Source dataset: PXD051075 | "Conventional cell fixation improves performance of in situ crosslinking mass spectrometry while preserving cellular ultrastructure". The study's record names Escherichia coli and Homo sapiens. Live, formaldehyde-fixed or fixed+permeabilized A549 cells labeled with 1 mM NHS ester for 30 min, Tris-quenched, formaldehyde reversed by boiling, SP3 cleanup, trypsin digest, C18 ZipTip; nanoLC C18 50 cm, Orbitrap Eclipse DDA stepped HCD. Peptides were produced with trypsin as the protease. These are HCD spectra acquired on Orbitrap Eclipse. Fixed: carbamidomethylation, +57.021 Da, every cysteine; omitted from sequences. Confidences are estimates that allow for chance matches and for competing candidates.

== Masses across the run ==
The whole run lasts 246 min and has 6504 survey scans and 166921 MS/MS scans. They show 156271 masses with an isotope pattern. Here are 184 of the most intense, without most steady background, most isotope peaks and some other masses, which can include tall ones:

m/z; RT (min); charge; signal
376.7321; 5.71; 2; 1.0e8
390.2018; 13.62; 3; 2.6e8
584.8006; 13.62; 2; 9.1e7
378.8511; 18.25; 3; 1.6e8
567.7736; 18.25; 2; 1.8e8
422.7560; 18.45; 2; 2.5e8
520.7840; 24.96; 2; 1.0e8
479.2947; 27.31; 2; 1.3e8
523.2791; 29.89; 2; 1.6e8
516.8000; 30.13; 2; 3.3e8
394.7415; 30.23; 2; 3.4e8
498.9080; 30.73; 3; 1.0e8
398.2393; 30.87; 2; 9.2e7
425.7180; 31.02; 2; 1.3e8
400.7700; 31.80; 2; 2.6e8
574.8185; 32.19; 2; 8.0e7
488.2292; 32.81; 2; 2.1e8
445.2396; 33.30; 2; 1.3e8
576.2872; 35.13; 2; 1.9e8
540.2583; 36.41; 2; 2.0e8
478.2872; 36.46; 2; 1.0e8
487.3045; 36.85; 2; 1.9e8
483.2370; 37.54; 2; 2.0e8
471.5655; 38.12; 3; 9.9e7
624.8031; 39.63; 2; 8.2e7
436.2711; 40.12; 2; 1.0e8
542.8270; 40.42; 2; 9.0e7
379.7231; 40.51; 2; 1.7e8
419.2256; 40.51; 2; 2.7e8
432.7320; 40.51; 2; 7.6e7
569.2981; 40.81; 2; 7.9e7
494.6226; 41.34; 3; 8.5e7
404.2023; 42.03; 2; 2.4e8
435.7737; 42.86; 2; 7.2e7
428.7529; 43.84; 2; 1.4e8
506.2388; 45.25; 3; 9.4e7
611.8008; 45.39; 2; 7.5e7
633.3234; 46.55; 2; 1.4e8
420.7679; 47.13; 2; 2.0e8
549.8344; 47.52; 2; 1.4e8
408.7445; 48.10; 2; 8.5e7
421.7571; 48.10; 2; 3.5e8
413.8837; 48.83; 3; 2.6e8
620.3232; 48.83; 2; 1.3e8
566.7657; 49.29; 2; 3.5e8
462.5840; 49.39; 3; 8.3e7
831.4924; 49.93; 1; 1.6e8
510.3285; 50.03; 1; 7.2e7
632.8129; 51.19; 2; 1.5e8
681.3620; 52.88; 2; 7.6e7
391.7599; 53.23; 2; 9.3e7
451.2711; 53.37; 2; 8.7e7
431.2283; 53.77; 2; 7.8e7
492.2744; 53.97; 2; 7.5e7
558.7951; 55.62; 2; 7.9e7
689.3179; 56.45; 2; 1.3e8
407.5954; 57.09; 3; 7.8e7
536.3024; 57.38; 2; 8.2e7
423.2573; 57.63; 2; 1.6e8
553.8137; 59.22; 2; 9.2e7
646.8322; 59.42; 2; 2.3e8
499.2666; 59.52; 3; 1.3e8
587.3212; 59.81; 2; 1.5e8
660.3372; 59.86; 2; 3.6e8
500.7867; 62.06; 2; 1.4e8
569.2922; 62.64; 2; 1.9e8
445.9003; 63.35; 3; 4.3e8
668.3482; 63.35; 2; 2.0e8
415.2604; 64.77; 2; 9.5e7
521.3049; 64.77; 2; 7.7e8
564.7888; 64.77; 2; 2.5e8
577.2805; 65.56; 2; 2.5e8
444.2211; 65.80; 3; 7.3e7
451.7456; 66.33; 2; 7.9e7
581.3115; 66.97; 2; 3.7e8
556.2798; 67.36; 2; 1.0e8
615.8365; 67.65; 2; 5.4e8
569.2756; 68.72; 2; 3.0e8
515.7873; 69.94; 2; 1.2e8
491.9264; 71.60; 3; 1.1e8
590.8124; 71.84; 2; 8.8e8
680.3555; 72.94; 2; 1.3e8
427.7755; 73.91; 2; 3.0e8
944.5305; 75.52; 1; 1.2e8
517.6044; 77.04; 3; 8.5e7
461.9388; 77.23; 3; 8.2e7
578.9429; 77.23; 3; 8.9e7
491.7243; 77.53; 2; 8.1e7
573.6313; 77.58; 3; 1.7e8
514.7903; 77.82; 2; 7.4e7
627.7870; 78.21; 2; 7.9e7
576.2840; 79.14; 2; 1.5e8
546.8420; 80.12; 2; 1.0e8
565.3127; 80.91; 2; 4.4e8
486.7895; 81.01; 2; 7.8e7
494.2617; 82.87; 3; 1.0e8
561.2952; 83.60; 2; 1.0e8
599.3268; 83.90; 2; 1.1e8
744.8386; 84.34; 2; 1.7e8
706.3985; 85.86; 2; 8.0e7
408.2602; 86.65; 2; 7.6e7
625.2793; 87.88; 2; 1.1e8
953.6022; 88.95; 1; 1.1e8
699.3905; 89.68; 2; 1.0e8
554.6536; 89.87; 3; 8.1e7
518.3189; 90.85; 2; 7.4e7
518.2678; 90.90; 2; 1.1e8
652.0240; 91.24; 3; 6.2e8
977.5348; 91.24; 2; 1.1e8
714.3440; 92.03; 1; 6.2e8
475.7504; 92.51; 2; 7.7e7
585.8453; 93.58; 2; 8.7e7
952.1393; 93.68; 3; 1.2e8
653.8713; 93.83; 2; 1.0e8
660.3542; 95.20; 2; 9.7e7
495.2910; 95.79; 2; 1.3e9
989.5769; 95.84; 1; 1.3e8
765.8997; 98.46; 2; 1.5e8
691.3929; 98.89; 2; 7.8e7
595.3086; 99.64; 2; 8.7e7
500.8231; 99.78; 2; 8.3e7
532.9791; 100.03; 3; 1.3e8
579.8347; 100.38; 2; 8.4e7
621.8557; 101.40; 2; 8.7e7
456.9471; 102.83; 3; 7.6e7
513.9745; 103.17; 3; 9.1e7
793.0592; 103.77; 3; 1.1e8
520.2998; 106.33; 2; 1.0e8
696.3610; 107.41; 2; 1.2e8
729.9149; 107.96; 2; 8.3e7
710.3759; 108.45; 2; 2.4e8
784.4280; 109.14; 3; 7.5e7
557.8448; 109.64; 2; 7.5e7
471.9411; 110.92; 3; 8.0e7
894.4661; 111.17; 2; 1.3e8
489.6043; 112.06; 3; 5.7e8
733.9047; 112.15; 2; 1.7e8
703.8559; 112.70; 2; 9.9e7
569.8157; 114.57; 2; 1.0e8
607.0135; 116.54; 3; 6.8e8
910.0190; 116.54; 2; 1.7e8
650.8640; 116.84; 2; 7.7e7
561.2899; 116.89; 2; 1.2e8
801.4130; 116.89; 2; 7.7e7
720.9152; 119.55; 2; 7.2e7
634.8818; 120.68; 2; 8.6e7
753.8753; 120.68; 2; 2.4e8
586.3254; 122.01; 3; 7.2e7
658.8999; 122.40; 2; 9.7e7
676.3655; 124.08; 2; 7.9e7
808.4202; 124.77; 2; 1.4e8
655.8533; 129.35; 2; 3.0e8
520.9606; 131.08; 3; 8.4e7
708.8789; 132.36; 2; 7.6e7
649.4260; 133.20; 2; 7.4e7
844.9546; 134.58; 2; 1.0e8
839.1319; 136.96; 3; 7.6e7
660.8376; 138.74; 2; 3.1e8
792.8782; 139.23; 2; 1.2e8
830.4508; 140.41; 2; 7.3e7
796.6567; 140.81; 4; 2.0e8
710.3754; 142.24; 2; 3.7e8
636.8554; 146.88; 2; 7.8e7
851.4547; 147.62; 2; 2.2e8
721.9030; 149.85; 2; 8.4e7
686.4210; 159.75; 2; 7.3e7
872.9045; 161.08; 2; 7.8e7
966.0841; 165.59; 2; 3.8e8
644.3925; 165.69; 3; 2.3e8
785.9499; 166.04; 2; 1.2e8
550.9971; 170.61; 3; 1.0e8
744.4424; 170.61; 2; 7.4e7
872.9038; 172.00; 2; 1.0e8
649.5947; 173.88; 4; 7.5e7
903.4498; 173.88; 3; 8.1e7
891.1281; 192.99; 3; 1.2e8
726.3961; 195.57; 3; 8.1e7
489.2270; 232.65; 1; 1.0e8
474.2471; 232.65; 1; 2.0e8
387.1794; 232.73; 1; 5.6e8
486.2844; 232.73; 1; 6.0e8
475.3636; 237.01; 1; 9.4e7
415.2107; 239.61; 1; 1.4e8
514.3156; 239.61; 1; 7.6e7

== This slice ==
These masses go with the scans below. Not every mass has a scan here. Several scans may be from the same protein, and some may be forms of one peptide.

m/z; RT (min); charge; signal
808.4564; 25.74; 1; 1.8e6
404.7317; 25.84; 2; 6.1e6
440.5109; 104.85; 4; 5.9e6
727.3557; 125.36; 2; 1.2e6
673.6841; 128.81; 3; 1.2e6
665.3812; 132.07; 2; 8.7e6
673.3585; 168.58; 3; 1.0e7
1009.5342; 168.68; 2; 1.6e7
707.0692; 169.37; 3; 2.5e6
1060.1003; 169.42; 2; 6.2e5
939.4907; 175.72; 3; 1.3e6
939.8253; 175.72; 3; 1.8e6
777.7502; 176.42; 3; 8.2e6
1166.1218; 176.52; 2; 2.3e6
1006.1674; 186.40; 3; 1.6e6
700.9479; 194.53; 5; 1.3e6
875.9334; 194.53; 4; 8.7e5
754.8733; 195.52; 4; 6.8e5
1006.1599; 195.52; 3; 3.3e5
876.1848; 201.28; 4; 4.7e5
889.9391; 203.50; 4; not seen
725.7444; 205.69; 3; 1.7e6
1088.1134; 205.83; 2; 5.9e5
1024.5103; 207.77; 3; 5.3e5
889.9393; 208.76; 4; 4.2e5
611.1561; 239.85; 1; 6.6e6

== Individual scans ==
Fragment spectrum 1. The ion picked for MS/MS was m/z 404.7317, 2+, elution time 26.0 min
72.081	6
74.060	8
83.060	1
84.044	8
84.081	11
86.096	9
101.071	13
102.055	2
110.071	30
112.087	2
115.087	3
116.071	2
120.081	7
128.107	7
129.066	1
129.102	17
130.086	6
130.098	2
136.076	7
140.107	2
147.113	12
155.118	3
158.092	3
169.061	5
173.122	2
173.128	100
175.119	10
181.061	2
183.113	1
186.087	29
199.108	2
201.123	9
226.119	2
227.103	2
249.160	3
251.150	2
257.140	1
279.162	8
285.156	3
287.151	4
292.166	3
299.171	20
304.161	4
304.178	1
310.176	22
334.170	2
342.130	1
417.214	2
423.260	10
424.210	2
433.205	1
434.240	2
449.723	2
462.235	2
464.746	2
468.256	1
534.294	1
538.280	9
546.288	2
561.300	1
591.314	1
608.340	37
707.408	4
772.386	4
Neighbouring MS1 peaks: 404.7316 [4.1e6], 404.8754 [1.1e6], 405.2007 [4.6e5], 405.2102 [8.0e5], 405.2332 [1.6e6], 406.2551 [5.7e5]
Sequence: TVGQLYK
Match confidence: 99%
From: Myosin-9 (MYH9, P35579) (or a close relative)
Labelled peaks: 72.081 (imm V), 74.060 (a1), 84.044 (imm Q-NH3), 84.081 (imm K-NH3), 86.096 (imm L/I), 101.071 (imm Q), 129.102 (y1-H2O), 130.086 (y1-NH3), 136.076 (imm Y), 147.113 (y1), 158.092 (internal GQ-CO), 173.128 (a2), 183.113 (b2-H2O), 186.087 (internal GQ), 201.123 (b2), 285.156 (internal VGQ), 292.166 (y2-H2O), 299.171 (internal GQL), 310.176 (y2), 423.260 (y3), 462.235 (internal GQLY), 534.294 (y4-NH3), 591.314 (y5-NH3), 608.340 (y5), 707.408 (y6)

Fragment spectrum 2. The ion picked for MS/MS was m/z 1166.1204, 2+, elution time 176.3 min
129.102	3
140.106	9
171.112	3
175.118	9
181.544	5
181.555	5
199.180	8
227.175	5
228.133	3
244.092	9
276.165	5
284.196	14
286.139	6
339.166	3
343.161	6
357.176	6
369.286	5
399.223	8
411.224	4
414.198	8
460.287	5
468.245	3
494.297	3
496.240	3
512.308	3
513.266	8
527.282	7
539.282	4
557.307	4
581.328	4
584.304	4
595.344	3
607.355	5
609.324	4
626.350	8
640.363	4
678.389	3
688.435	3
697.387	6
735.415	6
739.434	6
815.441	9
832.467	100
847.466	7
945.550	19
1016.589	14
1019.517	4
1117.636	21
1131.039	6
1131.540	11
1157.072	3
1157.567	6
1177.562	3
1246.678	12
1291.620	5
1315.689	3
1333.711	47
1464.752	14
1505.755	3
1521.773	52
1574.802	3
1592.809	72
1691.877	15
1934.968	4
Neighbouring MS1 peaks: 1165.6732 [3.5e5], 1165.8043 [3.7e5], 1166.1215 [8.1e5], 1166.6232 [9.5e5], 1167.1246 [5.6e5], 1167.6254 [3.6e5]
Sequence: IIGLDQVAGMSETALPGAFK[Propionyl]TR
Match confidence: 90%
From: Myosin-9 (MYH9, P35579)
Labelled peaks: 171.112 (internal IG), 175.118 (y1), 199.180 (a2), 227.175 (b2), 228.133 (internal QV), 244.092 (internal DQ), 276.165 (y2), 284.196 (b3), 286.139 (internal GLD), 343.161 (internal DQV), 357.176 (internal LDQ), 399.223 (internal IGLD), 414.198 (internal GLDQ), 460.287 (y3), 494.297 (b5-H2O), 512.308 (b5), 557.307 (internal PGAFK[Propionyl]), 607.355 (y4), 640.363 (b6), 678.389 (y5), 735.415 (y6), 739.434 (b7), 815.441 (y7-NH3), 832.467 (y7), 945.550 (y8), 1016.589 (y9), 1117.636 (y10), 1246.678 (y11), 1315.689 (y12-H2O), 1333.711 (y12), 1464.752 (y13), 1521.773 (y14), 1574.802 (y15-H2O), 1592.809 (y15), 1691.877 (y16), 1934.968 (y18)

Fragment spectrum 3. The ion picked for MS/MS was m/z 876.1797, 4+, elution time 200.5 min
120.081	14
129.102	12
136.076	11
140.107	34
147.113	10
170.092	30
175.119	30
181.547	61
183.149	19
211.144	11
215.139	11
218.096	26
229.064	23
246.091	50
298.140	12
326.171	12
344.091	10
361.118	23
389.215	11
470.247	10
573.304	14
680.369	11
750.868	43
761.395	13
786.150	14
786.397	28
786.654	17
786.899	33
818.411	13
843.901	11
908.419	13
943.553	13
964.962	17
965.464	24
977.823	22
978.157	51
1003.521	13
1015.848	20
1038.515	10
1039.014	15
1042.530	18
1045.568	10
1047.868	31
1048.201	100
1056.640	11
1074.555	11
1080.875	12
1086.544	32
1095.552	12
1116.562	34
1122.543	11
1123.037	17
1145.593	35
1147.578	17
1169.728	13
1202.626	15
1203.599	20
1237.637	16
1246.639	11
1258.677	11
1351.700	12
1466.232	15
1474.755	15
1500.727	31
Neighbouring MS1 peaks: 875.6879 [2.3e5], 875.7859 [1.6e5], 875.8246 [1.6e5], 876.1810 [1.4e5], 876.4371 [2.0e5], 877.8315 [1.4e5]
Sequence: NMDPLNDN[Deamidated]IATLLHQSSDKFVSELWKDVDR
Match confidence: 65%
Runners-up: NMDPLN[Deamidated]DNIATLLHQSSDKFVSELWKDVDR, 15%; NMDPLNDNIATLLHQ[Deamidated]SSDKFVSELWKDVDR, 5%
From: Myosin-9 (MYH9, P35579)
Labelled peaks for the first candidate: 120.081 (imm F), 175.119 (y1), 218.096 (a2), 229.064 (b2-NH3), 246.091 (b2), 326.171 (internal DPL), 344.091 (b3-NH3), 361.118 (b3), 389.215 (y3), 761.395 (y12^2), 786.150 (y27^4), 786.397 (y27^4 iso1), 786.654 (y27^4 iso2), 786.899 (y27^4 iso3), 818.411 (y6), 977.823 (y25^3), 978.157 (y25^3 iso1), 1038.515 (y17^2), 1039.014 (y17^2 iso1), 1042.530 (y8-H2O), 1047.868 (y27^3), 1048.201 (y27^3 iso1), 1086.544 (y18-NH3^2), 1147.578 (y9), 1237.637 (y21^2), 1246.639 (y10), 1351.700 (y23^2), 1466.232 (y25^2)

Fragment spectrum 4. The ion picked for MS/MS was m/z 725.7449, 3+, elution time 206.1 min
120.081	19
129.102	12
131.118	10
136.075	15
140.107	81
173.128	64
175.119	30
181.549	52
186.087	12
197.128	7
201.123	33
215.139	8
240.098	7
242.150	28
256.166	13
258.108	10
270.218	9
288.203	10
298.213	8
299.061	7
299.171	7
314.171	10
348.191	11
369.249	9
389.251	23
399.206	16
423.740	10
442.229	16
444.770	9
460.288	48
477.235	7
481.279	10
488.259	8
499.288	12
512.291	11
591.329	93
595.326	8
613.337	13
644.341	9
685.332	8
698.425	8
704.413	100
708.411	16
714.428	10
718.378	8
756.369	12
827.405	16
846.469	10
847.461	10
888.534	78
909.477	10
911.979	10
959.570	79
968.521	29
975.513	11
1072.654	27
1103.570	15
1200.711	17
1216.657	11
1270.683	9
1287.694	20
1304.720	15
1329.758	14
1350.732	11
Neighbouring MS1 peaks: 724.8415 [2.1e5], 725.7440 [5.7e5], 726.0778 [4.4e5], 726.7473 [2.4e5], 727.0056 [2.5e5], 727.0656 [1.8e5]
Sequence: TVGQLYK[Propionyl]EQLAK[Propionyl]LMATLR
Match confidence: 75%
From: Myosin-9 (MYH9, P35579), if the peptide is right
Labelled peaks: 136.075 (imm Y), 173.128 (a2), 175.119 (y1), 186.087 (internal GQ), 197.128 (internal TL-H2O), 201.123 (b2), 215.139 (internal TL), 240.098 (internal EQ-H2O), 242.150 (internal QL), 256.166 (internal AK[Propionyl]), 258.108 (internal EQ), 270.218 (internal K[Propionyl]L-CO), 288.203 (y2), 298.213 (internal K[Propionyl]L), 299.171 (internal GQL), 314.171 (internal K[Propionyl]E), 348.191 (internal YK[Propionyl]), 369.249 (internal LAK[Propionyl]), 389.251 (y3), 423.740 (b7^2), 442.229 (internal K[Propionyl]EQ), 444.770 (y7^2), 460.288 (y4), 477.235 (internal YK[Propionyl]E), 481.279 (b5-H2O), 488.259 (b8^2), 499.288 (b5), 591.329 (y5), 704.413 (y6), 846.469 (b7), 888.534 (y7), 959.570 (y8), 975.513 (b8), 1072.654 (y9), 1103.570 (b9), 1200.711 (y10), 1216.657 (b10), 1287.694 (b11), 1329.758 (y11)

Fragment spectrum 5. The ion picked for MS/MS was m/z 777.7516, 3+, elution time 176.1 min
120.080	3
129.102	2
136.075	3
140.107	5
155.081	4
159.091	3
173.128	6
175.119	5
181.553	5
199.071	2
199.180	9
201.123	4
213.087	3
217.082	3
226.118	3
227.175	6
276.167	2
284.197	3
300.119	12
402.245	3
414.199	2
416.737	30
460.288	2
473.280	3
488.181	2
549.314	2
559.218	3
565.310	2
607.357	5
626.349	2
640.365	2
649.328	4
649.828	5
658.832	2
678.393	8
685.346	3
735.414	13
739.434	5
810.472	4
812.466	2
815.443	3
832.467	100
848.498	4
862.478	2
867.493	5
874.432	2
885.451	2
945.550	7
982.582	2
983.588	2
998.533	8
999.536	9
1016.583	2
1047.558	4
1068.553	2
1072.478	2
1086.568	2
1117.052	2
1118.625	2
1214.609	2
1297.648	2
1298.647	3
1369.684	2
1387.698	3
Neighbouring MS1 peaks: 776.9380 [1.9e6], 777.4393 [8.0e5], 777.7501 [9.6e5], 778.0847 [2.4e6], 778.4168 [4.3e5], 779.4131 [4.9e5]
The same neutral mass as scan 2, in a different charge state and at about the same time. Recurring here: scan 2's y2, y3, y4, y5, y6, y7, y8 and y9.
Sequence: IIGLDQVAGMSETALPGAFK[Propionyl]TR
Match confidence: 90%
From: Myosin-9 (MYH9, P35579)
Labelled peaks: 120.080 (imm F), 155.081 (internal PG), 175.119 (y1), 199.071 (internal SE-H2O), 199.180 (a2), 217.082 (internal SE), 226.118 (internal PGA), 227.175 (b2), 276.167 (y2), 284.197 (b3), 414.199 (internal GLDQ), 416.737 (y7^2), 460.288 (y3), 473.280 (y8^2), 607.357 (y4), 640.365 (b6), 678.393 (y5), 735.414 (y6), 739.434 (b7), 810.472 (b8), 815.443 (y7-NH3), 832.467 (y7), 867.493 (b9), 945.550 (y8), 998.533 (b10), 999.536 (b10 iso1), 1016.583 (y9), 1214.609 (b12), 1297.648 (b13-H2O), 1298.647 (b13-H2O iso1)

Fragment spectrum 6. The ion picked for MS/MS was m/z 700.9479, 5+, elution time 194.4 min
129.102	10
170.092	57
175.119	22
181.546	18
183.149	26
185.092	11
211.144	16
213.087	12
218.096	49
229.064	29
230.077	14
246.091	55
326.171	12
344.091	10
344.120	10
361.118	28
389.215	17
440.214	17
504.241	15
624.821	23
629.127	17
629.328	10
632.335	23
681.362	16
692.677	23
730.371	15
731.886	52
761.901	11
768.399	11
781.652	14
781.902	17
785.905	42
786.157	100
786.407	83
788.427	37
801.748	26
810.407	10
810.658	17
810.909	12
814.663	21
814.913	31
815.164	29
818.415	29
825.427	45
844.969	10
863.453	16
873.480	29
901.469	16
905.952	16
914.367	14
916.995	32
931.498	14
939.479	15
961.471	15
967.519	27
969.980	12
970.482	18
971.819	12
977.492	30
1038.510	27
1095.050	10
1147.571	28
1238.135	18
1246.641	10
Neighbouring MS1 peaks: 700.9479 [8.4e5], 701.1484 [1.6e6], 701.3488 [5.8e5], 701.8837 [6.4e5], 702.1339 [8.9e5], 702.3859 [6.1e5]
Sequence: NMDPLNDNIATLLHQSSDKFVSELWKDVDR
Match confidence: 99%
From: Myosin-9 (MYH9, P35579)
Labelled peaks: 175.119 (y1), 218.096 (a2), 229.064 (b2-NH3), 246.091 (b2), 326.171 (internal DPL), 344.091 (b3-NH3), 344.120 (internal NDN), 361.118 (b3), 389.215 (y3), 440.214 (internal DPLN), 504.241 (y4), 632.335 (y5), 692.677 (y17^3), 730.371 (y18^3), 801.748 (y20^3), 810.407 (y13-NH3^2), 810.909 (y13-NH3^2 iso1), 818.415 (y6), 825.427 (y21^3), 905.952 (y15^2), 914.367 (b8), 931.498 (y7), 939.479 (y24^3), 961.471 (y16-NH3^2), 969.980 (y16^2), 970.482 (y16^2 iso1), 977.492 (y25^3), 1038.510 (y17^2), 1095.050 (y18^2), 1147.571 (y9), 1246.641 (y10)

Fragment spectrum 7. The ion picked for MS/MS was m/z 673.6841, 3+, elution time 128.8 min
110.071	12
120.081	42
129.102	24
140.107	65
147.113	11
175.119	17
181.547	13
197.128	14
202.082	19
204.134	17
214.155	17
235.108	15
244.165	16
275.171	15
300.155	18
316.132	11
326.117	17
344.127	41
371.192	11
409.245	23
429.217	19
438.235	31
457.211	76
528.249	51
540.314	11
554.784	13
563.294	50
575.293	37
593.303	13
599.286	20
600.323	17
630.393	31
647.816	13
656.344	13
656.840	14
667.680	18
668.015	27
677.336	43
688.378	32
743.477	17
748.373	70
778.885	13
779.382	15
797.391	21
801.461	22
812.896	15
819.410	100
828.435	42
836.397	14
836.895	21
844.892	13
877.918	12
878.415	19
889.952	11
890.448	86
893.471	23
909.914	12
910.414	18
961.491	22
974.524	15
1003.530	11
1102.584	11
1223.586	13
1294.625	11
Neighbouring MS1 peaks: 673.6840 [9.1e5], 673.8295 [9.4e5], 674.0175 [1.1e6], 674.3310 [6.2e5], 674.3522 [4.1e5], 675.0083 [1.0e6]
Sequence: QLK[Propionyl]DK[Propionyl]ADFCIIHYAGK
Match confidence: 90%
From: Myosin-9 (MYH9, P35579) (or a close relative)
Labelled peaks: 110.071 (imm H), 120.081 (imm F), 129.102 (y1-H2O), 147.113 (y1), 204.134 (y2), 214.155 (a2), 275.171 (y3), 371.192 (internal DK[Propionyl]A), 409.245 (b3-NH3), 438.235 (y4), 554.784 (y9^2), 575.293 (y5), 593.303 (y14^3), 647.816 (y11^2), 667.680 (precursor-H2O^3), 668.015 (precursor-NH3^3), 688.378 (y6), 797.391 (y13^2), 801.461 (y7), 893.471 (b7-H2O), 961.491 (y8), 1223.586 (y10), 1294.625 (y11)

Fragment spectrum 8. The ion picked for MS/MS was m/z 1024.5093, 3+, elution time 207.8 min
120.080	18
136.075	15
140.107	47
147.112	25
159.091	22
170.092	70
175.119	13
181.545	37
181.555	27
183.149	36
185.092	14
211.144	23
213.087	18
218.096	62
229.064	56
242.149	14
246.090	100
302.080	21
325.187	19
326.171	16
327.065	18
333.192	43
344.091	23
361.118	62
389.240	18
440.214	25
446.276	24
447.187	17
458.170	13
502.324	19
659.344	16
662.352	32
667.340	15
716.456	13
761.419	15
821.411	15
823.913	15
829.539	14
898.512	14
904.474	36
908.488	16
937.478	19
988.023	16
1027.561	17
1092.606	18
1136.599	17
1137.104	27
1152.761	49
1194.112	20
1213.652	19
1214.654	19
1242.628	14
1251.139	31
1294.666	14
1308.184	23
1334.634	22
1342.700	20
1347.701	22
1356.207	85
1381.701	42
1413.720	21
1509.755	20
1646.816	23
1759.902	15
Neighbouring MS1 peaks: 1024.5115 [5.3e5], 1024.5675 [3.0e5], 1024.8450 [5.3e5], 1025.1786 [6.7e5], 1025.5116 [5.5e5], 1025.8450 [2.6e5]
Compared with scan 6, the neutral mass is about 429.20 Da lighter. The peaks in common include that scan's b2 and b3. Moved by the same mass, divided by the ion's charge: scan 6's y17^2 to 823.913 (y13^2 here).
Sequence: NMDPLNDNIATLLHQSSDK[Propionyl]FVSELWK
Match confidence: 90%
From: Myosin-9 (MYH9, P35579)
Labelled peaks: 120.080 (imm F), 147.112 (y1), 159.091 (imm W), 183.149 (internal PL-CO), 185.092 (internal DP-CO), 211.144 (internal PL), 213.087 (internal DP), 218.096 (a2), 229.064 (b2-NH3), 246.090 (b2), 325.187 (internal PLN), 326.171 (internal DPL), 333.192 (y2), 344.091 (b3-NH3), 361.118 (b3), 440.214 (internal DPLN), 446.276 (y3), 458.170 (b4), 662.352 (y5), 667.340 (internal PLNDNI), 761.419 (y6), 823.913 (y13^2), 904.474 (y23^3), 908.488 (y7), 1092.606 (y8), 1136.599 (y19^2), 1137.104 (y19^2 iso1), 1194.112 (y20^2), 1242.628 (y21-NH3^2), 1251.139 (y21^2), 1294.666 (y10), 1347.701 (y23-NH3^2), 1356.207 (y23^2), 1381.701 (y11), 1413.720 (y24^2), 1509.755 (y12), 1646.816 (y13), 1759.902 (y14)

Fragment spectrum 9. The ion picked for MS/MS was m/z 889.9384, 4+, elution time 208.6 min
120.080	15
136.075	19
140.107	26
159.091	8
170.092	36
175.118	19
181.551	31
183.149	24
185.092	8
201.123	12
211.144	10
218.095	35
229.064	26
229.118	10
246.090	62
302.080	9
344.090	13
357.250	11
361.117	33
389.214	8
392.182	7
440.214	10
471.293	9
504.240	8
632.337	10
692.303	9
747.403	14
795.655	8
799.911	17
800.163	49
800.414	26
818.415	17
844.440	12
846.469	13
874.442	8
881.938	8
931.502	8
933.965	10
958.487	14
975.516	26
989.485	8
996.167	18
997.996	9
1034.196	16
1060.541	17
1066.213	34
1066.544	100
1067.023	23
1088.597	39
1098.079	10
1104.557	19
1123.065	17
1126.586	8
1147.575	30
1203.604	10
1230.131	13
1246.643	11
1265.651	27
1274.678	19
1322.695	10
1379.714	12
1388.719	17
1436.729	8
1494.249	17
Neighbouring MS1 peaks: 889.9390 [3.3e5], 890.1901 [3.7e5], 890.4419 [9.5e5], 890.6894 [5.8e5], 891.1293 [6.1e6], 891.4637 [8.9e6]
Relative to scan 6, this peptide measures about 56.02 Da heavier. Recurring here: scan 6's y1, y3, y4, y5, y6, y7, y9 and y10. Shifted by that mass, divided by the ion's charge: that scan's y15^2 to 933.965, y16^2 to 997.996, y18^2 to 1123.065, y25^3 to 996.167.
Sequence: NMDPLNDNIATLLHQSSDK[Propionyl]FVSELWKDVDR
Match confidence: 80%
From: Myosin-9 (MYH9, P35579), if the peptide is right
Labelled peaks: 120.080 (imm F), 159.091 (imm W), 175.118 (y1), 183.149 (internal PL-CO), 211.144 (internal PL), 218.095 (a2), 229.064 (b2-NH3), 246.090 (b2), 344.090 (b3-NH3), 361.117 (b3), 389.214 (y3), 440.214 (internal DPLN), 504.240 (y4), 632.337 (y5), 799.911 (y27^4), 800.163 (y27^4 iso1), 800.414 (y27^4 iso2), 818.415 (y6), 881.938 (y14-NH3^2), 931.502 (y7), 933.965 (y15^2), 989.485 (y16-NH3^2), 996.167 (y25^3), 997.996 (y16^2), 1060.541 (y8), 1066.213 (y27^3), 1066.544 (y27^3 iso1), 1104.557 (y28^3), 1123.065 (y18^2), 1147.575 (y9), 1230.131 (y20^2), 1246.643 (y10), 1265.651 (y21^2), 1436.729 (y24^2)

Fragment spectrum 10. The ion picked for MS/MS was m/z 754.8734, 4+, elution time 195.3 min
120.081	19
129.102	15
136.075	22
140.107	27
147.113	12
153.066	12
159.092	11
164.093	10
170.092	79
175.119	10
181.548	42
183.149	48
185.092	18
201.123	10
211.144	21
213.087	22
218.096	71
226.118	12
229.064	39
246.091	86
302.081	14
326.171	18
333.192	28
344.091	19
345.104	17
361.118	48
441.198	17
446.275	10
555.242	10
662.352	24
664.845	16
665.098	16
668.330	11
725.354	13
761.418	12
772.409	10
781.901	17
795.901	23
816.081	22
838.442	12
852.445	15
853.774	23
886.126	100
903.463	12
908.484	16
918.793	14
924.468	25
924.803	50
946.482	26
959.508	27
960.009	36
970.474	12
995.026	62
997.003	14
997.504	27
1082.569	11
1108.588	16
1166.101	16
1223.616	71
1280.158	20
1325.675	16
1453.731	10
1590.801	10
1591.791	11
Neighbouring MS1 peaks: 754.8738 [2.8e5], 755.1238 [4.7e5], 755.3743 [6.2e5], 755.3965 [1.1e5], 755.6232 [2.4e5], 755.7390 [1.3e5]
Relative to scan 8, this peptide measures about 55.04 Da lighter. The peaks in common include that scan's b2, b3, y1, y2, y3, y5, y6 and y7. Moved by the same mass, divided by the ion's charge: that scan's y21^2 to 1223.616, y23^3 to 886.126.
Sequence: NMDPLN[Deamidated]DNIATLLHQSSDKFVSELWK
Match confidence: 95%
From: Myosin-9 (MYH9, P35579)
Labelled peaks: 120.081 (imm F), 129.102 (y1-H2O), 147.113 (y1), 159.092 (imm W), 183.149 (internal PL-CO), 185.092 (internal DP-CO), 211.144 (internal PL), 213.087 (internal DP), 218.096 (a2), 229.064 (b2-NH3), 246.091 (b2), 326.171 (internal DPL), 333.192 (y2), 344.091 (b3-NH3), 345.104 (internal N[Deamidated]DN), 361.118 (b3), 441.198 (internal DPLN[Deamidated]), 446.275 (y3), 555.242 (internal PLN[Deamidated]DN), 662.352 (y5), 664.845 (y23^4), 665.098 (y23^4 iso1), 668.330 (internal PLN[Deamidated]DNI), 761.418 (y6), 795.901 (y13^2), 816.081 (y21^3), 852.445 (y14^2), 853.774 (y22^3), 886.126 (y23^3), 908.484 (y7), 924.468 (y24^3), 924.803 (y24^3 iso1), 959.508 (y16^2), 960.009 (y16^2 iso1), 995.026 (y17^2), 1108.588 (y19^2), 1166.101 (y20^2), 1223.616 (y21^2), 1280.158 (y22^2), 1325.675 (y11), 1453.731 (y12), 1590.801 (y13), 1591.791 (y13 iso1)

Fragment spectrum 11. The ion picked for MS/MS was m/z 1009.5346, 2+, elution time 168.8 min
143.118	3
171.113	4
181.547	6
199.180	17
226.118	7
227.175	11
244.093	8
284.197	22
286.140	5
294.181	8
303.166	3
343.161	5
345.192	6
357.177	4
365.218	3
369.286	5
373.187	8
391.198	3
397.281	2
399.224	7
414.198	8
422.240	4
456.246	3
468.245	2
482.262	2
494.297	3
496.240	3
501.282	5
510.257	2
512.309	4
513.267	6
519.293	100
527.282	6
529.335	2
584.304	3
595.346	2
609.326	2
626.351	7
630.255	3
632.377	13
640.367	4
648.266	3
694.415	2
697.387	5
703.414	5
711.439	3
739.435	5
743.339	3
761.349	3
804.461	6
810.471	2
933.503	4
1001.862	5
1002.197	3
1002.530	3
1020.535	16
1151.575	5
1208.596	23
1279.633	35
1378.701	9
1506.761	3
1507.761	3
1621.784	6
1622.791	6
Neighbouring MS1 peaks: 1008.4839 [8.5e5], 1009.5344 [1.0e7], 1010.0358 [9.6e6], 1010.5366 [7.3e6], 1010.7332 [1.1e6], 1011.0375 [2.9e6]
Against scan 2, the neutral mass is about 313.17 Da lighter. Recurring here: scan 2's b2, b3, b5, b6 and b7. Moved by the same mass: that scan's y4 to 294.181 (y2 here), y5 to 365.218 (y3 here), y6 to 422.240 (y4 here), y7 to 519.293 (y5 here), y8 to 632.377 (y6 here).
Sequence: IIGLDQVAGMSETALPGAFK
Match confidence: 99%
From: Myosin-9 (MYH9, P35579)
Labelled peaks: 143.118 (internal IG-CO), 171.113 (internal IG), 199.180 (a2), 226.118 (internal PGA), 227.175 (b2), 244.093 (internal DQ), 284.197 (b3), 286.140 (internal GLD), 294.181 (y2), 343.161 (internal DQV), 357.177 (internal LDQ), 365.218 (y3), 369.286 (a4), 373.187 (internal PGAF), 397.281 (b4), 399.224 (internal IGLD), 414.198 (internal GLDQ), 422.240 (y4), 456.246 (internal LDQV), 494.297 (b5-H2O), 512.309 (b5), 519.293 (y5), 632.377 (y6), 640.367 (b6), 703.414 (y7), 711.439 (a7), 739.435 (b7), 804.461 (y8), 810.471 (b8), 933.503 (y9), 1002.530 (y10-H2O), 1020.535 (y10), 1151.575 (y11), 1208.596 (y12), 1279.633 (y13), 1378.701 (y14), 1506.761 (y15), 1507.761 (y15 iso1), 1621.784 (y16), 1622.791 (y16 iso1)

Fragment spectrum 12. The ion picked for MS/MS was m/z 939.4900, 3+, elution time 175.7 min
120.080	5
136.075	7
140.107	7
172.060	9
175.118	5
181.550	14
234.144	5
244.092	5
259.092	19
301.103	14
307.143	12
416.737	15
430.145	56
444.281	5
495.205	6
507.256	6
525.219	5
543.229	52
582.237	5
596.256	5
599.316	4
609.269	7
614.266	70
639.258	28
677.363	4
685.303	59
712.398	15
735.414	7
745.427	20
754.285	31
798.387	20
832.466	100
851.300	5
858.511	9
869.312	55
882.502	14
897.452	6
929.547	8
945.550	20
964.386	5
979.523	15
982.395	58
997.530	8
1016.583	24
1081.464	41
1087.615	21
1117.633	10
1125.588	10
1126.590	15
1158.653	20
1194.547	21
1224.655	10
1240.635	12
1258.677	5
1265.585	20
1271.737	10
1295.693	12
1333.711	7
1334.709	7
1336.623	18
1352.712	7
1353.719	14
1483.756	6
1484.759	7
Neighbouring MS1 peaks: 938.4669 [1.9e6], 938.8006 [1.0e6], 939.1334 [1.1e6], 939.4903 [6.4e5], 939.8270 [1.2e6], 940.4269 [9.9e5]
Against scan 5, the neutral mass is about 485.22 Da heavier. The peaks in common include scan 5's y1, y6, y7, y7^2, y8 and y9. Shifted by that mass: scan 5's b2 to 712.398 (b6 here), b6 to 1125.588 (b10 here), b7 to 1224.655 (b11 here), b8 to 1295.693 (b12 here), b9 to 1352.712 (b13 here).
Sequence: DVDRIIGLDQVAGMSETALPGAFK[Propionyl]TR
Match confidence: 80%
From: Myosin-9 (MYH9, P35579), if the peptide is right
Labelled peaks: 120.080 (imm F), 175.118 (y1), 416.737 (y7^2), 599.316 (b5), 712.398 (b6), 735.414 (y6), 832.466 (y7), 882.502 (b8), 945.550 (y8), 979.523 (b9-H2O), 997.530 (b9), 1016.583 (y9), 1117.633 (y10), 1125.588 (b10), 1224.655 (b11), 1295.693 (b12), 1333.711 (y12), 1334.709 (b13-H2O), 1352.712 (b13), 1483.756 (b14), 1484.759 (b14 iso1)

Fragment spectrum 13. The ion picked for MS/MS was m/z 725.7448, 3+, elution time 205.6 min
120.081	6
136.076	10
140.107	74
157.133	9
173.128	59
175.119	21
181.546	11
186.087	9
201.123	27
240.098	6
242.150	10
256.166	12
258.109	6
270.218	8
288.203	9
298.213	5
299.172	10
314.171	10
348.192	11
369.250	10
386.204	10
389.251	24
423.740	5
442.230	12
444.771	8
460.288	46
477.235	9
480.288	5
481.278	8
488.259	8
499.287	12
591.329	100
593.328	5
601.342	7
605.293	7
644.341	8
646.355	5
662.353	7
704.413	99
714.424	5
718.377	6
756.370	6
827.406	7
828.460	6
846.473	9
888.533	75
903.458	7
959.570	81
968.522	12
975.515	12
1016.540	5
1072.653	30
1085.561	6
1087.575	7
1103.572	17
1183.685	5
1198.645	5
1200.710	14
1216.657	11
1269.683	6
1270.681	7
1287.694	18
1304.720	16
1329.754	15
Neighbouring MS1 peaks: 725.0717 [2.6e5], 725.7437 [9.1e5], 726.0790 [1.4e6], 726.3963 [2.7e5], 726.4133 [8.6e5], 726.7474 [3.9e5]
Sequence: TVGQLYK[Propionyl]EQLAK[Propionyl]LMATLR
Match confidence: 90%
From: Myosin-9 (MYH9, P35579)
Labelled peaks: 136.076 (imm Y), 173.128 (a2), 175.119 (y1), 186.087 (internal GQ), 201.123 (b2), 240.098 (internal EQ-H2O), 242.150 (internal QL), 256.166 (internal AK[Propionyl]), 258.109 (internal EQ), 270.218 (internal K[Propionyl]L-CO), 288.203 (y2), 298.213 (internal K[Propionyl]L), 299.172 (internal GQL), 314.171 (internal K[Propionyl]E), 348.192 (internal YK[Propionyl]), 369.250 (internal LAK[Propionyl]), 386.204 (b4), 389.251 (y3), 423.740 (b7^2), 442.230 (internal K[Propionyl]EQ), 444.771 (y7^2), 460.288 (y4), 477.235 (internal YK[Propionyl]E), 480.288 (y8^2), 481.278 (b5-H2O), 488.259 (b8^2), 499.287 (b5), 591.329 (y5), 605.293 (internal YK[Propionyl]EQ), 662.353 (b6), 704.413 (y6), 828.460 (b7-H2O), 846.473 (b7), 888.533 (y7), 959.570 (y8), 975.515 (b8), 1072.653 (y9), 1085.561 (b9-H2O), 1103.572 (b9), 1183.685 (y10-NH3), 1198.645 (b10-H2O), 1200.710 (y10), 1216.657 (b10), 1269.683 (b11-H2O), 1270.681 (b11-H2O iso1), 1287.694 (b11), 1329.754 (y11)

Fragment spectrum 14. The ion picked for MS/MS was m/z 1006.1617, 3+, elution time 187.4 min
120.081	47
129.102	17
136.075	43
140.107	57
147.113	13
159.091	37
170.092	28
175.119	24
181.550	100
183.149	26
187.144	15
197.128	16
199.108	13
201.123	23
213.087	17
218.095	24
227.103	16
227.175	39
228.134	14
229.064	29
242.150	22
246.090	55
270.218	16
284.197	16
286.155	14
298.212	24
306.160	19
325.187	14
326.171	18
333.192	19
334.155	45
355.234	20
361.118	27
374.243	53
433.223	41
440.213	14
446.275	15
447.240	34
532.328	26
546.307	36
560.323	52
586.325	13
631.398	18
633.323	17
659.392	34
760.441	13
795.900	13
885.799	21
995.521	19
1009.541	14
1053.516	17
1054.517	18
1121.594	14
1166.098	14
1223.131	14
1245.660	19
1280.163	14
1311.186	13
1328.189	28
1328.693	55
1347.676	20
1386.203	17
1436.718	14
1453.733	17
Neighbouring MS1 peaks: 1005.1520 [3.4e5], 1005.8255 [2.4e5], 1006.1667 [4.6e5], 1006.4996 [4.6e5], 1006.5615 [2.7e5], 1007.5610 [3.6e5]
The same neutral mass as scan 10, at another charge, but 8 min earlier. Recurring here: scan 10's b3, y1, y2, y3, y12, y13^2, y20^2 and y22^2.
Sequence: NMDPLN[Deamidated]DNIATLLHQSSDKFVSELWK
Match confidence: 75%
Runners-up: NMDPLNDN[Deamidated]IATLLHQSSDKFVSELWK, 10%
From: Myosin-9 (MYH9, P35579)
Labelled peaks for the first candidate: 120.081 (imm F), 129.102 (y1-H2O), 147.113 (y1), 159.091 (imm W), 218.095 (a2), 229.064 (b2-NH3), 246.090 (b2), 326.171 (internal DPL), 333.192 (y2), 361.118 (b3), 446.275 (y3), 795.900 (y13^2), 1166.098 (y20^2), 1280.163 (y22^2), 1328.693 (y23^2), 1386.203 (y24^2), 1436.718 (y12-NH3), 1453.733 (y12)

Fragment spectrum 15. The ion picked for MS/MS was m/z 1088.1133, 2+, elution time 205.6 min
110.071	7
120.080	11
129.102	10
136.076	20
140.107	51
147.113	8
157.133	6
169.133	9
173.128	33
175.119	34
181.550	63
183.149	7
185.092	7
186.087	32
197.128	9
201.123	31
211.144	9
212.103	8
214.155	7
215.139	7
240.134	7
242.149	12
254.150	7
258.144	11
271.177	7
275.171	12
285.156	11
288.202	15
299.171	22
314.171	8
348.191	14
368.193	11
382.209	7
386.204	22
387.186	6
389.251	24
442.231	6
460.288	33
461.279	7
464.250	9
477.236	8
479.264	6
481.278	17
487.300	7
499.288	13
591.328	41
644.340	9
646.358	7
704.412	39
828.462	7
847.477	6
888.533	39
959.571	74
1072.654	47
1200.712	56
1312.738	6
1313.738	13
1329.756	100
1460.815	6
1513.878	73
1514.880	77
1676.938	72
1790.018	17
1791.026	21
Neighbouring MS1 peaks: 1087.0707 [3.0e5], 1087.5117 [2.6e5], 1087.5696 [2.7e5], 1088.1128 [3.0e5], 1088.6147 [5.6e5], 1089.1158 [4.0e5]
Same neutral mass as scan 13, at another charge and at about the same time. Recurring here: scan 13's y4, y5, y6, y7, y8, y9, y10 and y11.
Sequence: TVGQLYK[Propionyl]EQLAK[Propionyl]LMATLR
Match confidence: 90%
From: Myosin-9 (MYH9, P35579)
Labelled peaks: 136.076 (imm Y), 173.128 (a2), 175.119 (y1), 186.087 (internal GQ), 197.128 (internal TL-H2O), 201.123 (b2), 214.155 (internal QL-CO), 215.139 (internal TL), 240.134 (b3-H2O), 242.149 (internal QL), 258.144 (b3), 271.177 (y2-NH3), 285.156 (internal VGQ), 288.202 (y2), 299.171 (internal GQL), 314.171 (internal K[Propionyl]E), 348.191 (internal YK[Propionyl]), 368.193 (b4-H2O), 386.204 (b4), 389.251 (y3), 442.231 (internal K[Propionyl]EQ), 460.288 (y4), 461.279 (internal LYK[Propionyl]), 477.236 (internal YK[Propionyl]E), 481.278 (b5-H2O), 499.288 (b5), 591.328 (y5), 704.412 (y6), 828.462 (b7-H2O), 888.533 (y7), 959.571 (y8), 1072.654 (y9), 1200.712 (y10), 1312.738 (y11-NH3), 1329.756 (y11), 1513.878 (y12), 1514.880 (y12 iso1), 1676.938 (y13), 1790.018 (y14), 1791.026 (y14 iso1)

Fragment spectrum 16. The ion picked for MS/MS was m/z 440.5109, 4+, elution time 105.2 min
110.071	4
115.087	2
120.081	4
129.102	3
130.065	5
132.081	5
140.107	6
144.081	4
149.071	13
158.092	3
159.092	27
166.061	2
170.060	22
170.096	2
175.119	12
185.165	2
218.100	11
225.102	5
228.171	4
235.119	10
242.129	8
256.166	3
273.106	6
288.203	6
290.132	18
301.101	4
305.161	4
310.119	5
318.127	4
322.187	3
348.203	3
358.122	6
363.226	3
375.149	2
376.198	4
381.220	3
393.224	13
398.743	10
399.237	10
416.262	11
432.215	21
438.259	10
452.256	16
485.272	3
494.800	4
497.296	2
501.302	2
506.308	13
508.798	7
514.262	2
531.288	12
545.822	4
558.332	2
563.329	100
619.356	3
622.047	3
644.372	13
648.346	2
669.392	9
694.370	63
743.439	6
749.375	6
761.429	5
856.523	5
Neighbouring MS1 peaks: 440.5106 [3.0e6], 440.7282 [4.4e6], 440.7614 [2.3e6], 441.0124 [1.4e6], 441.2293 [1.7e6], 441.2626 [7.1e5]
Sequence: K[Propionyl]AGKLDPHLVLDQLR
Match confidence: 70%
Runners-up: [Propionyl]-KAGKLDPHLVLDQLR, 10%; KAGK[Propionyl]LDPHLVLDQLR, 10%
From: Myosin-9 (MYH9, P35579)
Labelled peaks for the first candidate: 110.071 (imm H), 158.092 (y1-NH3), 175.119 (y1), 228.171 (a2), 256.166 (b2), 288.203 (y2), 348.203 (internal PHL), 399.237 (y3-NH3), 416.262 (y3), 452.256 (b8^2), 497.296 (y8^2), 508.798 (b9^2), 514.262 (y4-NH3), 531.288 (y4), 545.822 (y9^2), 558.332 (b10^2), 644.372 (y5), 669.392 (b6), 743.439 (y6), 856.523 (y7)

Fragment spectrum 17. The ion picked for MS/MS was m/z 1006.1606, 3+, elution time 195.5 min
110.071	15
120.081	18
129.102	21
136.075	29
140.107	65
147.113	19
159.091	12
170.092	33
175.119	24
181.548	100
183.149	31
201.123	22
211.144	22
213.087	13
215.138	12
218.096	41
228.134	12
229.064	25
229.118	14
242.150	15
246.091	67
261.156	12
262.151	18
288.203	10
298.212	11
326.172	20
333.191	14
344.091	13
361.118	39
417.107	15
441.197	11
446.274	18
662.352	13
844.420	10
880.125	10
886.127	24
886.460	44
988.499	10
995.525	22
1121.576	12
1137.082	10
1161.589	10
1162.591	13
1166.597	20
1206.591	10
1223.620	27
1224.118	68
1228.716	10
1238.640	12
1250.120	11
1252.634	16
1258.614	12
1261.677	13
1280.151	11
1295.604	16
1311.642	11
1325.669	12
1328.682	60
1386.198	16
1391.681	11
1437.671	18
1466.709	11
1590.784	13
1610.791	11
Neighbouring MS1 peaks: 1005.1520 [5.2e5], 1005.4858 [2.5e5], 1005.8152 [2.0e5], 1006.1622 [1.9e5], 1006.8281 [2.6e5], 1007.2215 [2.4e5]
Same neutral mass as scan 10, in a different charge state and at about the same time. A modification may sit on another residue here, which would move the fragments between the two sites. Recurring here: scan 10's y2, y3, y5, y11, y13, y21^2, y22^2 and y23^3.
Sequence: NMDPLNDN[Deamidated]IATLLHQSSDKFVSELWK
Match confidence: 55%
Runners-up: NMDPLN[Deamidated]DNIATLLHQSSDKFVSELWK, 10%
From: Myosin-9 (MYH9, P35579), if the peptide is right
Labelled peaks for the first candidate: 110.071 (imm H), 120.081 (imm F), 129.102 (y1-H2O), 147.113 (y1), 159.091 (imm W), 218.096 (a2), 229.064 (b2-NH3), 246.091 (b2), 326.172 (internal DPL), 333.191 (y2), 344.091 (b3-NH3), 361.118 (b3), 446.274 (y3), 662.352 (y5), 886.127 (y23^3), 886.460 (y23^3 iso1), 1166.597 (y20^2), 1223.620 (y21^2), 1224.118 (y21^2 iso1), 1238.640 (y10), 1280.151 (y22^2), 1295.604 (b12-H2O), 1325.669 (y11), 1328.682 (y23^2), 1386.198 (y24^2), 1590.784 (y13)

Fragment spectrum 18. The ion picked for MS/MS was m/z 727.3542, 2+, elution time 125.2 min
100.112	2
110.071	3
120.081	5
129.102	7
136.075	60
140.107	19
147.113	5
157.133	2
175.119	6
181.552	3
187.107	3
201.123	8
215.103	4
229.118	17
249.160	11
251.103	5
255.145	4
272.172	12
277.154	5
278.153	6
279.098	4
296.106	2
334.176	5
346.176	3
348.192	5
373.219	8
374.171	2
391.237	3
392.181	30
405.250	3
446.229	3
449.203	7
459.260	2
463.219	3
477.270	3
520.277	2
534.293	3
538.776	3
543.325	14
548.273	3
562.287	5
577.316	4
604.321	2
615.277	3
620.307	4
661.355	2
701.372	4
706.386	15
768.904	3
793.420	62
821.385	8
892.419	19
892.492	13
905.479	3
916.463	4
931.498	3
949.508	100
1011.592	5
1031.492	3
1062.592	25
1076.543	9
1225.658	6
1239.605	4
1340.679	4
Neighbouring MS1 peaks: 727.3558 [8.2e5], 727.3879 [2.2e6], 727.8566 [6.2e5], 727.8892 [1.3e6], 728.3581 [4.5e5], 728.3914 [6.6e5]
Sequence: VDYK[Propionyl]ADEWLMK
Match confidence: 90%
From: Myosin-9 (MYH9, P35579) (or a close relative)
Labelled peaks: 129.102 (y1-H2O), 136.075 (imm Y), 147.113 (y1), 187.107 (a2), 215.103 (b2), 278.153 (y2), 391.237 (y3), 463.219 (internal DYK[Propionyl]), 534.293 (a4), 538.776 (y8^2), 562.287 (b4), 577.316 (y4), 620.307 (y9^2), 821.385 (y6), 892.419 (y7), 1076.543 (y8), 1239.605 (y9)

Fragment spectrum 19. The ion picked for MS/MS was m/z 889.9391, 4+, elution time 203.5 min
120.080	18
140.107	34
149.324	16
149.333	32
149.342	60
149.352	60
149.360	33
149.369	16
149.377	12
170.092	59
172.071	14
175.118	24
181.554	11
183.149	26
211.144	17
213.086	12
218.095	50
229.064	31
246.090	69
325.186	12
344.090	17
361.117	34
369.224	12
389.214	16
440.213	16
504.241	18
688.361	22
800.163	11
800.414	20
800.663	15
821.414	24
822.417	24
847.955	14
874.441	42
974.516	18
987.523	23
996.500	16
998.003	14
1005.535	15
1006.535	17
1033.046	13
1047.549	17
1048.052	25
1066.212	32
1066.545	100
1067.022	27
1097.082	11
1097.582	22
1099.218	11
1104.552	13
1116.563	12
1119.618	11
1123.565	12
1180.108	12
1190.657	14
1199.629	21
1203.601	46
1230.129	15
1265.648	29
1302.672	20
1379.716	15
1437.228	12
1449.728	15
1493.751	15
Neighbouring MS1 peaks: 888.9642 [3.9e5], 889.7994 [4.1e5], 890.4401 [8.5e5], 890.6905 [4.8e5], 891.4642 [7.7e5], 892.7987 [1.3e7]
Compared with scan 6, the neutral mass is about 56.02 Da heavier. Recurring here: that scan's b2, b3, y1, y3 and y4. Shifted by that mass: that scan's y5 to 688.361, y6 to 874.441, y7 to 987.523, y9 to 1203.601, y10 to 1302.672.
Sequence: NMDPLNDNIATLLHQSSDKFVSELWK[Propionyl]DVDR
Match confidence: 90%
From: Myosin-9 (MYH9, P35579)
Labelled peaks: 120.080 (imm F), 175.118 (y1), 183.149 (internal PL-CO), 211.144 (internal PL), 213.086 (internal DP), 218.095 (a2), 229.064 (b2-NH3), 246.090 (b2), 325.186 (internal PLN), 344.090 (b3-NH3), 361.117 (b3), 389.214 (y3), 440.213 (internal DPLN), 504.241 (y4), 688.361 (y5), 874.441 (y6), 987.523 (y7), 998.003 (y16^2), 1066.212 (y27^3), 1066.545 (y27^3 iso1), 1104.552 (y28^3), 1116.563 (y8), 1203.601 (y9), 1230.129 (y20^2), 1265.648 (y21^2), 1302.672 (y10), 1449.728 (y11), 1493.751 (y25^2)

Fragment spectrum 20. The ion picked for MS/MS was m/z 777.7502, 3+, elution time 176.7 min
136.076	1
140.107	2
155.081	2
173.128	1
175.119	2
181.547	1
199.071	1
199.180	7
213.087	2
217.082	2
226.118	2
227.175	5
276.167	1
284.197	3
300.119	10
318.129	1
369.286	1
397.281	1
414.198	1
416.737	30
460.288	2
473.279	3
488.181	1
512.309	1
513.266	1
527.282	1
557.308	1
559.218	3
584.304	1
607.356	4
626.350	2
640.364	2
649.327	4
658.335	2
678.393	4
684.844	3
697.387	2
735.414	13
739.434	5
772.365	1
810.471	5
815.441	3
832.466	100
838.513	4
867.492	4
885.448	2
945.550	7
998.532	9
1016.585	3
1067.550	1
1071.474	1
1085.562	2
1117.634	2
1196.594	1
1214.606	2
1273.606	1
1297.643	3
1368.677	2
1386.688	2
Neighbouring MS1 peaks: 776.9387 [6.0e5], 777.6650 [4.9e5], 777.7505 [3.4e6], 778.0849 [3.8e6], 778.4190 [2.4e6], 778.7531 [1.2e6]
The same neutral mass as scan 2, in a different charge state and at about the same time. Recurring here: scan 2's y3, y4, y5, y6, y7, y8, y9 and y10.
Sequence: IIGLDQVAGMSETALPGAFK[Propionyl]TR
Match confidence: 90%
From: Myosin-9 (MYH9, P35579)
Labelled peaks: 155.081 (internal PG), 175.119 (y1), 199.071 (internal SE-H2O), 199.180 (a2), 217.082 (internal SE), 226.118 (internal PGA), 227.175 (b2), 276.167 (y2), 284.197 (b3), 300.119 (internal SET-H2O), 318.129 (internal SET), 369.286 (a4), 397.281 (b4), 414.198 (internal GLDQ), 416.737 (y7^2), 460.288 (y3), 473.279 (y8^2), 512.309 (b5), 557.308 (internal PGAFK[Propionyl]), 607.356 (y4), 640.364 (b6), 678.393 (y5), 735.414 (y6), 739.434 (b7), 810.471 (b8), 815.441 (y7-NH3), 832.466 (y7), 867.492 (b9), 945.550 (y8), 998.532 (b10), 1016.585 (y9), 1067.550 (b11-H2O), 1085.562 (b11), 1117.634 (y10), 1196.594 (b12-H2O), 1214.606 (b12), 1297.643 (b13-H2O), 1368.677 (b14-H2O), 1386.688 (b14)

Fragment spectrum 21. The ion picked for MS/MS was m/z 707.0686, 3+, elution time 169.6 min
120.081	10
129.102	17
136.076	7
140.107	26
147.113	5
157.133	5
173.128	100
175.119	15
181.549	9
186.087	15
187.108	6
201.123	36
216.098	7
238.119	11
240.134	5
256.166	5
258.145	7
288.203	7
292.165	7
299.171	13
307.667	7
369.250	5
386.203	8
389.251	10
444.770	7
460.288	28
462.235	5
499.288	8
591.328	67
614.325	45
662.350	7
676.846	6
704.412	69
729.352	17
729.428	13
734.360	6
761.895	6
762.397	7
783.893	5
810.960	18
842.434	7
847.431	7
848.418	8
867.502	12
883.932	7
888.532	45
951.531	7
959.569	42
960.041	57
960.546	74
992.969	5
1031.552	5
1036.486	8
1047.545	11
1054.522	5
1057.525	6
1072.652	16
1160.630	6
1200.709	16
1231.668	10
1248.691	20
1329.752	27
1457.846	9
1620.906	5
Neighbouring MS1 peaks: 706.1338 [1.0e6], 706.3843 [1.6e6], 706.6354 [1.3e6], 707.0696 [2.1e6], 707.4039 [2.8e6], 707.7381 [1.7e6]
Against scan 15, the neutral mass is about 56.03 Da lighter. Shared peaks include scan 15's y4, y5, y6, y7, y8, y9, y10 and y11. Shifted by that mass: that scan's y12 to 1457.846, y13 to 1620.906.
Sequence: TVGQLYKEQLAK[Propionyl]LMATLR
Match confidence: 90%
From: Myosin-9 (MYH9, P35579)
Labelled peaks: 136.076 (imm Y), 173.128 (a2), 175.119 (y1), 186.087 (internal GQ), 201.123 (b2), 240.134 (b3-H2O), 256.166 (internal AK[Propionyl]), 258.145 (b3), 288.203 (y2), 292.165 (internal YK), 299.171 (internal GQL), 369.250 (internal LAK[Propionyl]), 386.203 (b4), 389.251 (y3), 444.770 (y7^2), 460.288 (y4), 462.235 (internal GQLY), 499.288 (b5), 591.328 (y5), 662.350 (b6), 704.412 (y6), 729.428 (y12^2), 810.960 (y13^2), 867.502 (y14^2), 888.532 (y7), 951.531 (y16-NH3^2), 959.569 (y8), 960.041 (y16^2), 960.546 (y16^2 iso1), 1047.545 (b9), 1072.652 (y9), 1160.630 (b10), 1200.709 (y10), 1231.668 (b11), 1329.752 (y11), 1457.846 (y12), 1620.906 (y13)

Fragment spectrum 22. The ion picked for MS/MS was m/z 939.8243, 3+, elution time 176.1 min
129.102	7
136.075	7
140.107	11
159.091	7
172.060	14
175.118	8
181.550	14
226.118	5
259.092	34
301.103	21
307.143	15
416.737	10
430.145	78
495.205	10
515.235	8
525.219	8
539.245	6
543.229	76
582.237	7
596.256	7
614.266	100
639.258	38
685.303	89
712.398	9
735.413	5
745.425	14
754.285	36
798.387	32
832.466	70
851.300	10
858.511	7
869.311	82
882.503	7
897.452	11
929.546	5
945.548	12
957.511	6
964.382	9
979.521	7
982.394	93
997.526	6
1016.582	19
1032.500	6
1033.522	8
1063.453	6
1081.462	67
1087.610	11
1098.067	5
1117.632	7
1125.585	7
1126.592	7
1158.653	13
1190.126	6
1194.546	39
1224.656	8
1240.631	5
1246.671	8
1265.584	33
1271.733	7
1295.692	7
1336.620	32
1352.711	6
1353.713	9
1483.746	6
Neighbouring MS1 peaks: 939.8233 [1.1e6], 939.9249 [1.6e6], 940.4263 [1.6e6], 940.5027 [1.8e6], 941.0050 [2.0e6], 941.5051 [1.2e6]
Sequence: DVDRIIGLDQVAGMSETALPGAFK[Propionyl]TR picked at isotope +1
Match confidence: 90%
From: Myosin-9 (MYH9, P35579)
Labelled peaks: 175.118 (y1), 416.737 (y7^2), 712.398 (b6), 735.413 (y6), 832.466 (y7), 882.503 (b8), 945.548 (y8), 979.521 (b9-H2O), 997.526 (b9), 1016.582 (y9), 1117.632 (y10), 1125.585 (b10), 1126.592 (b10 iso1), 1224.656 (b11), 1246.671 (y11), 1295.692 (b12), 1352.711 (b13), 1353.713 (b13 iso1), 1483.746 (b14)

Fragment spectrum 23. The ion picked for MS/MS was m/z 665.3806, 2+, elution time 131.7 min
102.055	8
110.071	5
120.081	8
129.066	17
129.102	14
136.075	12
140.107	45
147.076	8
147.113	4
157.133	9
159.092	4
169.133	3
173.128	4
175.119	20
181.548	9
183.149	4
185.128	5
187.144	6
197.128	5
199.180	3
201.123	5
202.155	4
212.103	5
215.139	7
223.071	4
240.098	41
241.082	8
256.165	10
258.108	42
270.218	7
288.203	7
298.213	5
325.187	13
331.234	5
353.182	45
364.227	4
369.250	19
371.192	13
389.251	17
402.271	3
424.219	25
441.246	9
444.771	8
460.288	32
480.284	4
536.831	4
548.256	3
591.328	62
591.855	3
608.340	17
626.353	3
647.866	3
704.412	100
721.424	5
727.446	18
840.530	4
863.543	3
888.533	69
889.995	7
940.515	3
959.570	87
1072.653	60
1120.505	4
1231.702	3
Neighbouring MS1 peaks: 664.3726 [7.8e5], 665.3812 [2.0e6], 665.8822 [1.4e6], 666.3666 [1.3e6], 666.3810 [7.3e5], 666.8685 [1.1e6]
Relative to scan 21, the neutral mass is about 789.44 Da lighter. Shared peaks include that scan's y3, y4, y5, y6, y7, y7^2, y8 and y9. Shifted by that mass: that scan's b9 to 258.108 (b2 here), b10 to 371.192 (b3 here).
Sequence: EQLAK[Propionyl]LMATLR
Match confidence: 90%
From: Myosin-9 (MYH9, P35579)
Labelled peaks: 102.055 (a1), 157.133 (internal LA-CO), 175.119 (y1), 185.128 (internal LA), 187.144 (internal TL-CO), 197.128 (internal TL-H2O), 215.139 (internal TL), 240.098 (b2-H2O), 241.082 (b2-NH3), 256.165 (internal AK[Propionyl]), 258.108 (b2), 270.218 (internal K[Propionyl]L-CO), 288.203 (y2), 298.213 (internal K[Propionyl]L), 353.182 (b3-H2O), 369.250 (internal LAK[Propionyl]), 371.192 (b3), 389.251 (y3), 424.219 (b4-H2O), 444.771 (y7^2), 460.288 (y4), 480.284 (y8^2), 536.831 (y9^2), 591.328 (y5), 591.855 (y10-H2O^2), 608.340 (b5-H2O), 626.353 (b5), 704.412 (y6), 721.424 (b6-H2O), 888.533 (y7), 959.570 (y8), 1072.653 (y9)

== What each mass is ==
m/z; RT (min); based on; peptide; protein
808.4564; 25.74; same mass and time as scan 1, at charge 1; TVGQLYK; MYH9 (or a close relative)
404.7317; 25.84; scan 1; TVGQLYK; MYH9 (or a close relative)
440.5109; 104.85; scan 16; K[Propionyl]AGKLDPHLVLDQLR (site uncertain); MYH9
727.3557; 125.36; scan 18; VDYK[Propionyl]ADEWLMK; MYH9 (or a close relative)
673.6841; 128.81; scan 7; QLK[Propionyl]DK[Propionyl]ADFCIIHYAGK; MYH9 (or a close relative)
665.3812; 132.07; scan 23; EQLAK[Propionyl]LMATLR; MYH9
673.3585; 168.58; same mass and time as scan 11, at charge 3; IIGLDQVAGMSETALPGAFK; MYH9
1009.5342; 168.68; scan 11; IIGLDQVAGMSETALPGAFK; MYH9
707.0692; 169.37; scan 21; TVGQLYKEQLAK[Propionyl]LMATLR; MYH9
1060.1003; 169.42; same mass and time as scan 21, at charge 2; TVGQLYKEQLAK[Propionyl]LMATLR; MYH9
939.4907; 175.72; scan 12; DVDRIIGLDQVAGMSETALPGAFK[Propionyl]TR (uncertain); MYH9, if the peptide is right
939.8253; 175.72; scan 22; DVDRIIGLDQVAGMSETALPGAFK[Propionyl]TR picked at isotope +1; MYH9
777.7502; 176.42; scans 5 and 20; IIGLDQVAGMSETALPGAFK[Propionyl]TR; MYH9
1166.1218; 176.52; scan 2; IIGLDQVAGMSETALPGAFK[Propionyl]TR; MYH9
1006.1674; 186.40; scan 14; NMDPLN[Deamidated]DNIATLLHQSSDKFVSELWK (site uncertain); MYH9
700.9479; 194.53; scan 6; NMDPLNDNIATLLHQSSDKFVSELWKDVDR; MYH9
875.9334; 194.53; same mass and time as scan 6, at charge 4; NMDPLNDNIATLLHQSSDKFVSELWKDVDR; MYH9
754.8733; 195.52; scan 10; NMDPLN[Deamidated]DNIATLLHQSSDKFVSELWK; MYH9
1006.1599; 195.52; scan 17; NMDPLNDN[Deamidated]IATLLHQSSDKFVSELWK (uncertain); MYH9, if the peptide is right
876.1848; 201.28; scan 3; NMDPLNDN[Deamidated]IATLLHQSSDKFVSELWKDVDR (site uncertain); MYH9
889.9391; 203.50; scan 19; NMDPLNDNIATLLHQSSDKFVSELWK[Propionyl]DVDR; MYH9
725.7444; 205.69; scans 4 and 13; TVGQLYK[Propionyl]EQLAK[Propionyl]LMATLR; MYH9
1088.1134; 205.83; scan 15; TVGQLYK[Propionyl]EQLAK[Propionyl]LMATLR; MYH9
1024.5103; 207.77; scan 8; NMDPLNDNIATLLHQSSDK[Propionyl]FVSELWK; MYH9
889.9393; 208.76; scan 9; NMDPLNDNIATLLHQSSDK[Propionyl]FVSELWKDVDR (uncertain); MYH9, if the peptide is right
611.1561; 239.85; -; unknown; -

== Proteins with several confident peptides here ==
- Scans 1, 2, 3, 5, 6, 7, 8, 10, 11, 13, 14, 15, 16, 18, 19, 20, 21, 22 and 23: 11 peptides of Myosin-9 (MYH9, P35579). These scans cover residues 561-639, 645-662 and 679-693 of its 1960 residues. 3 of the peptides could also come from a close relative. Scans 4, 9, 12 and 17 may belong here too.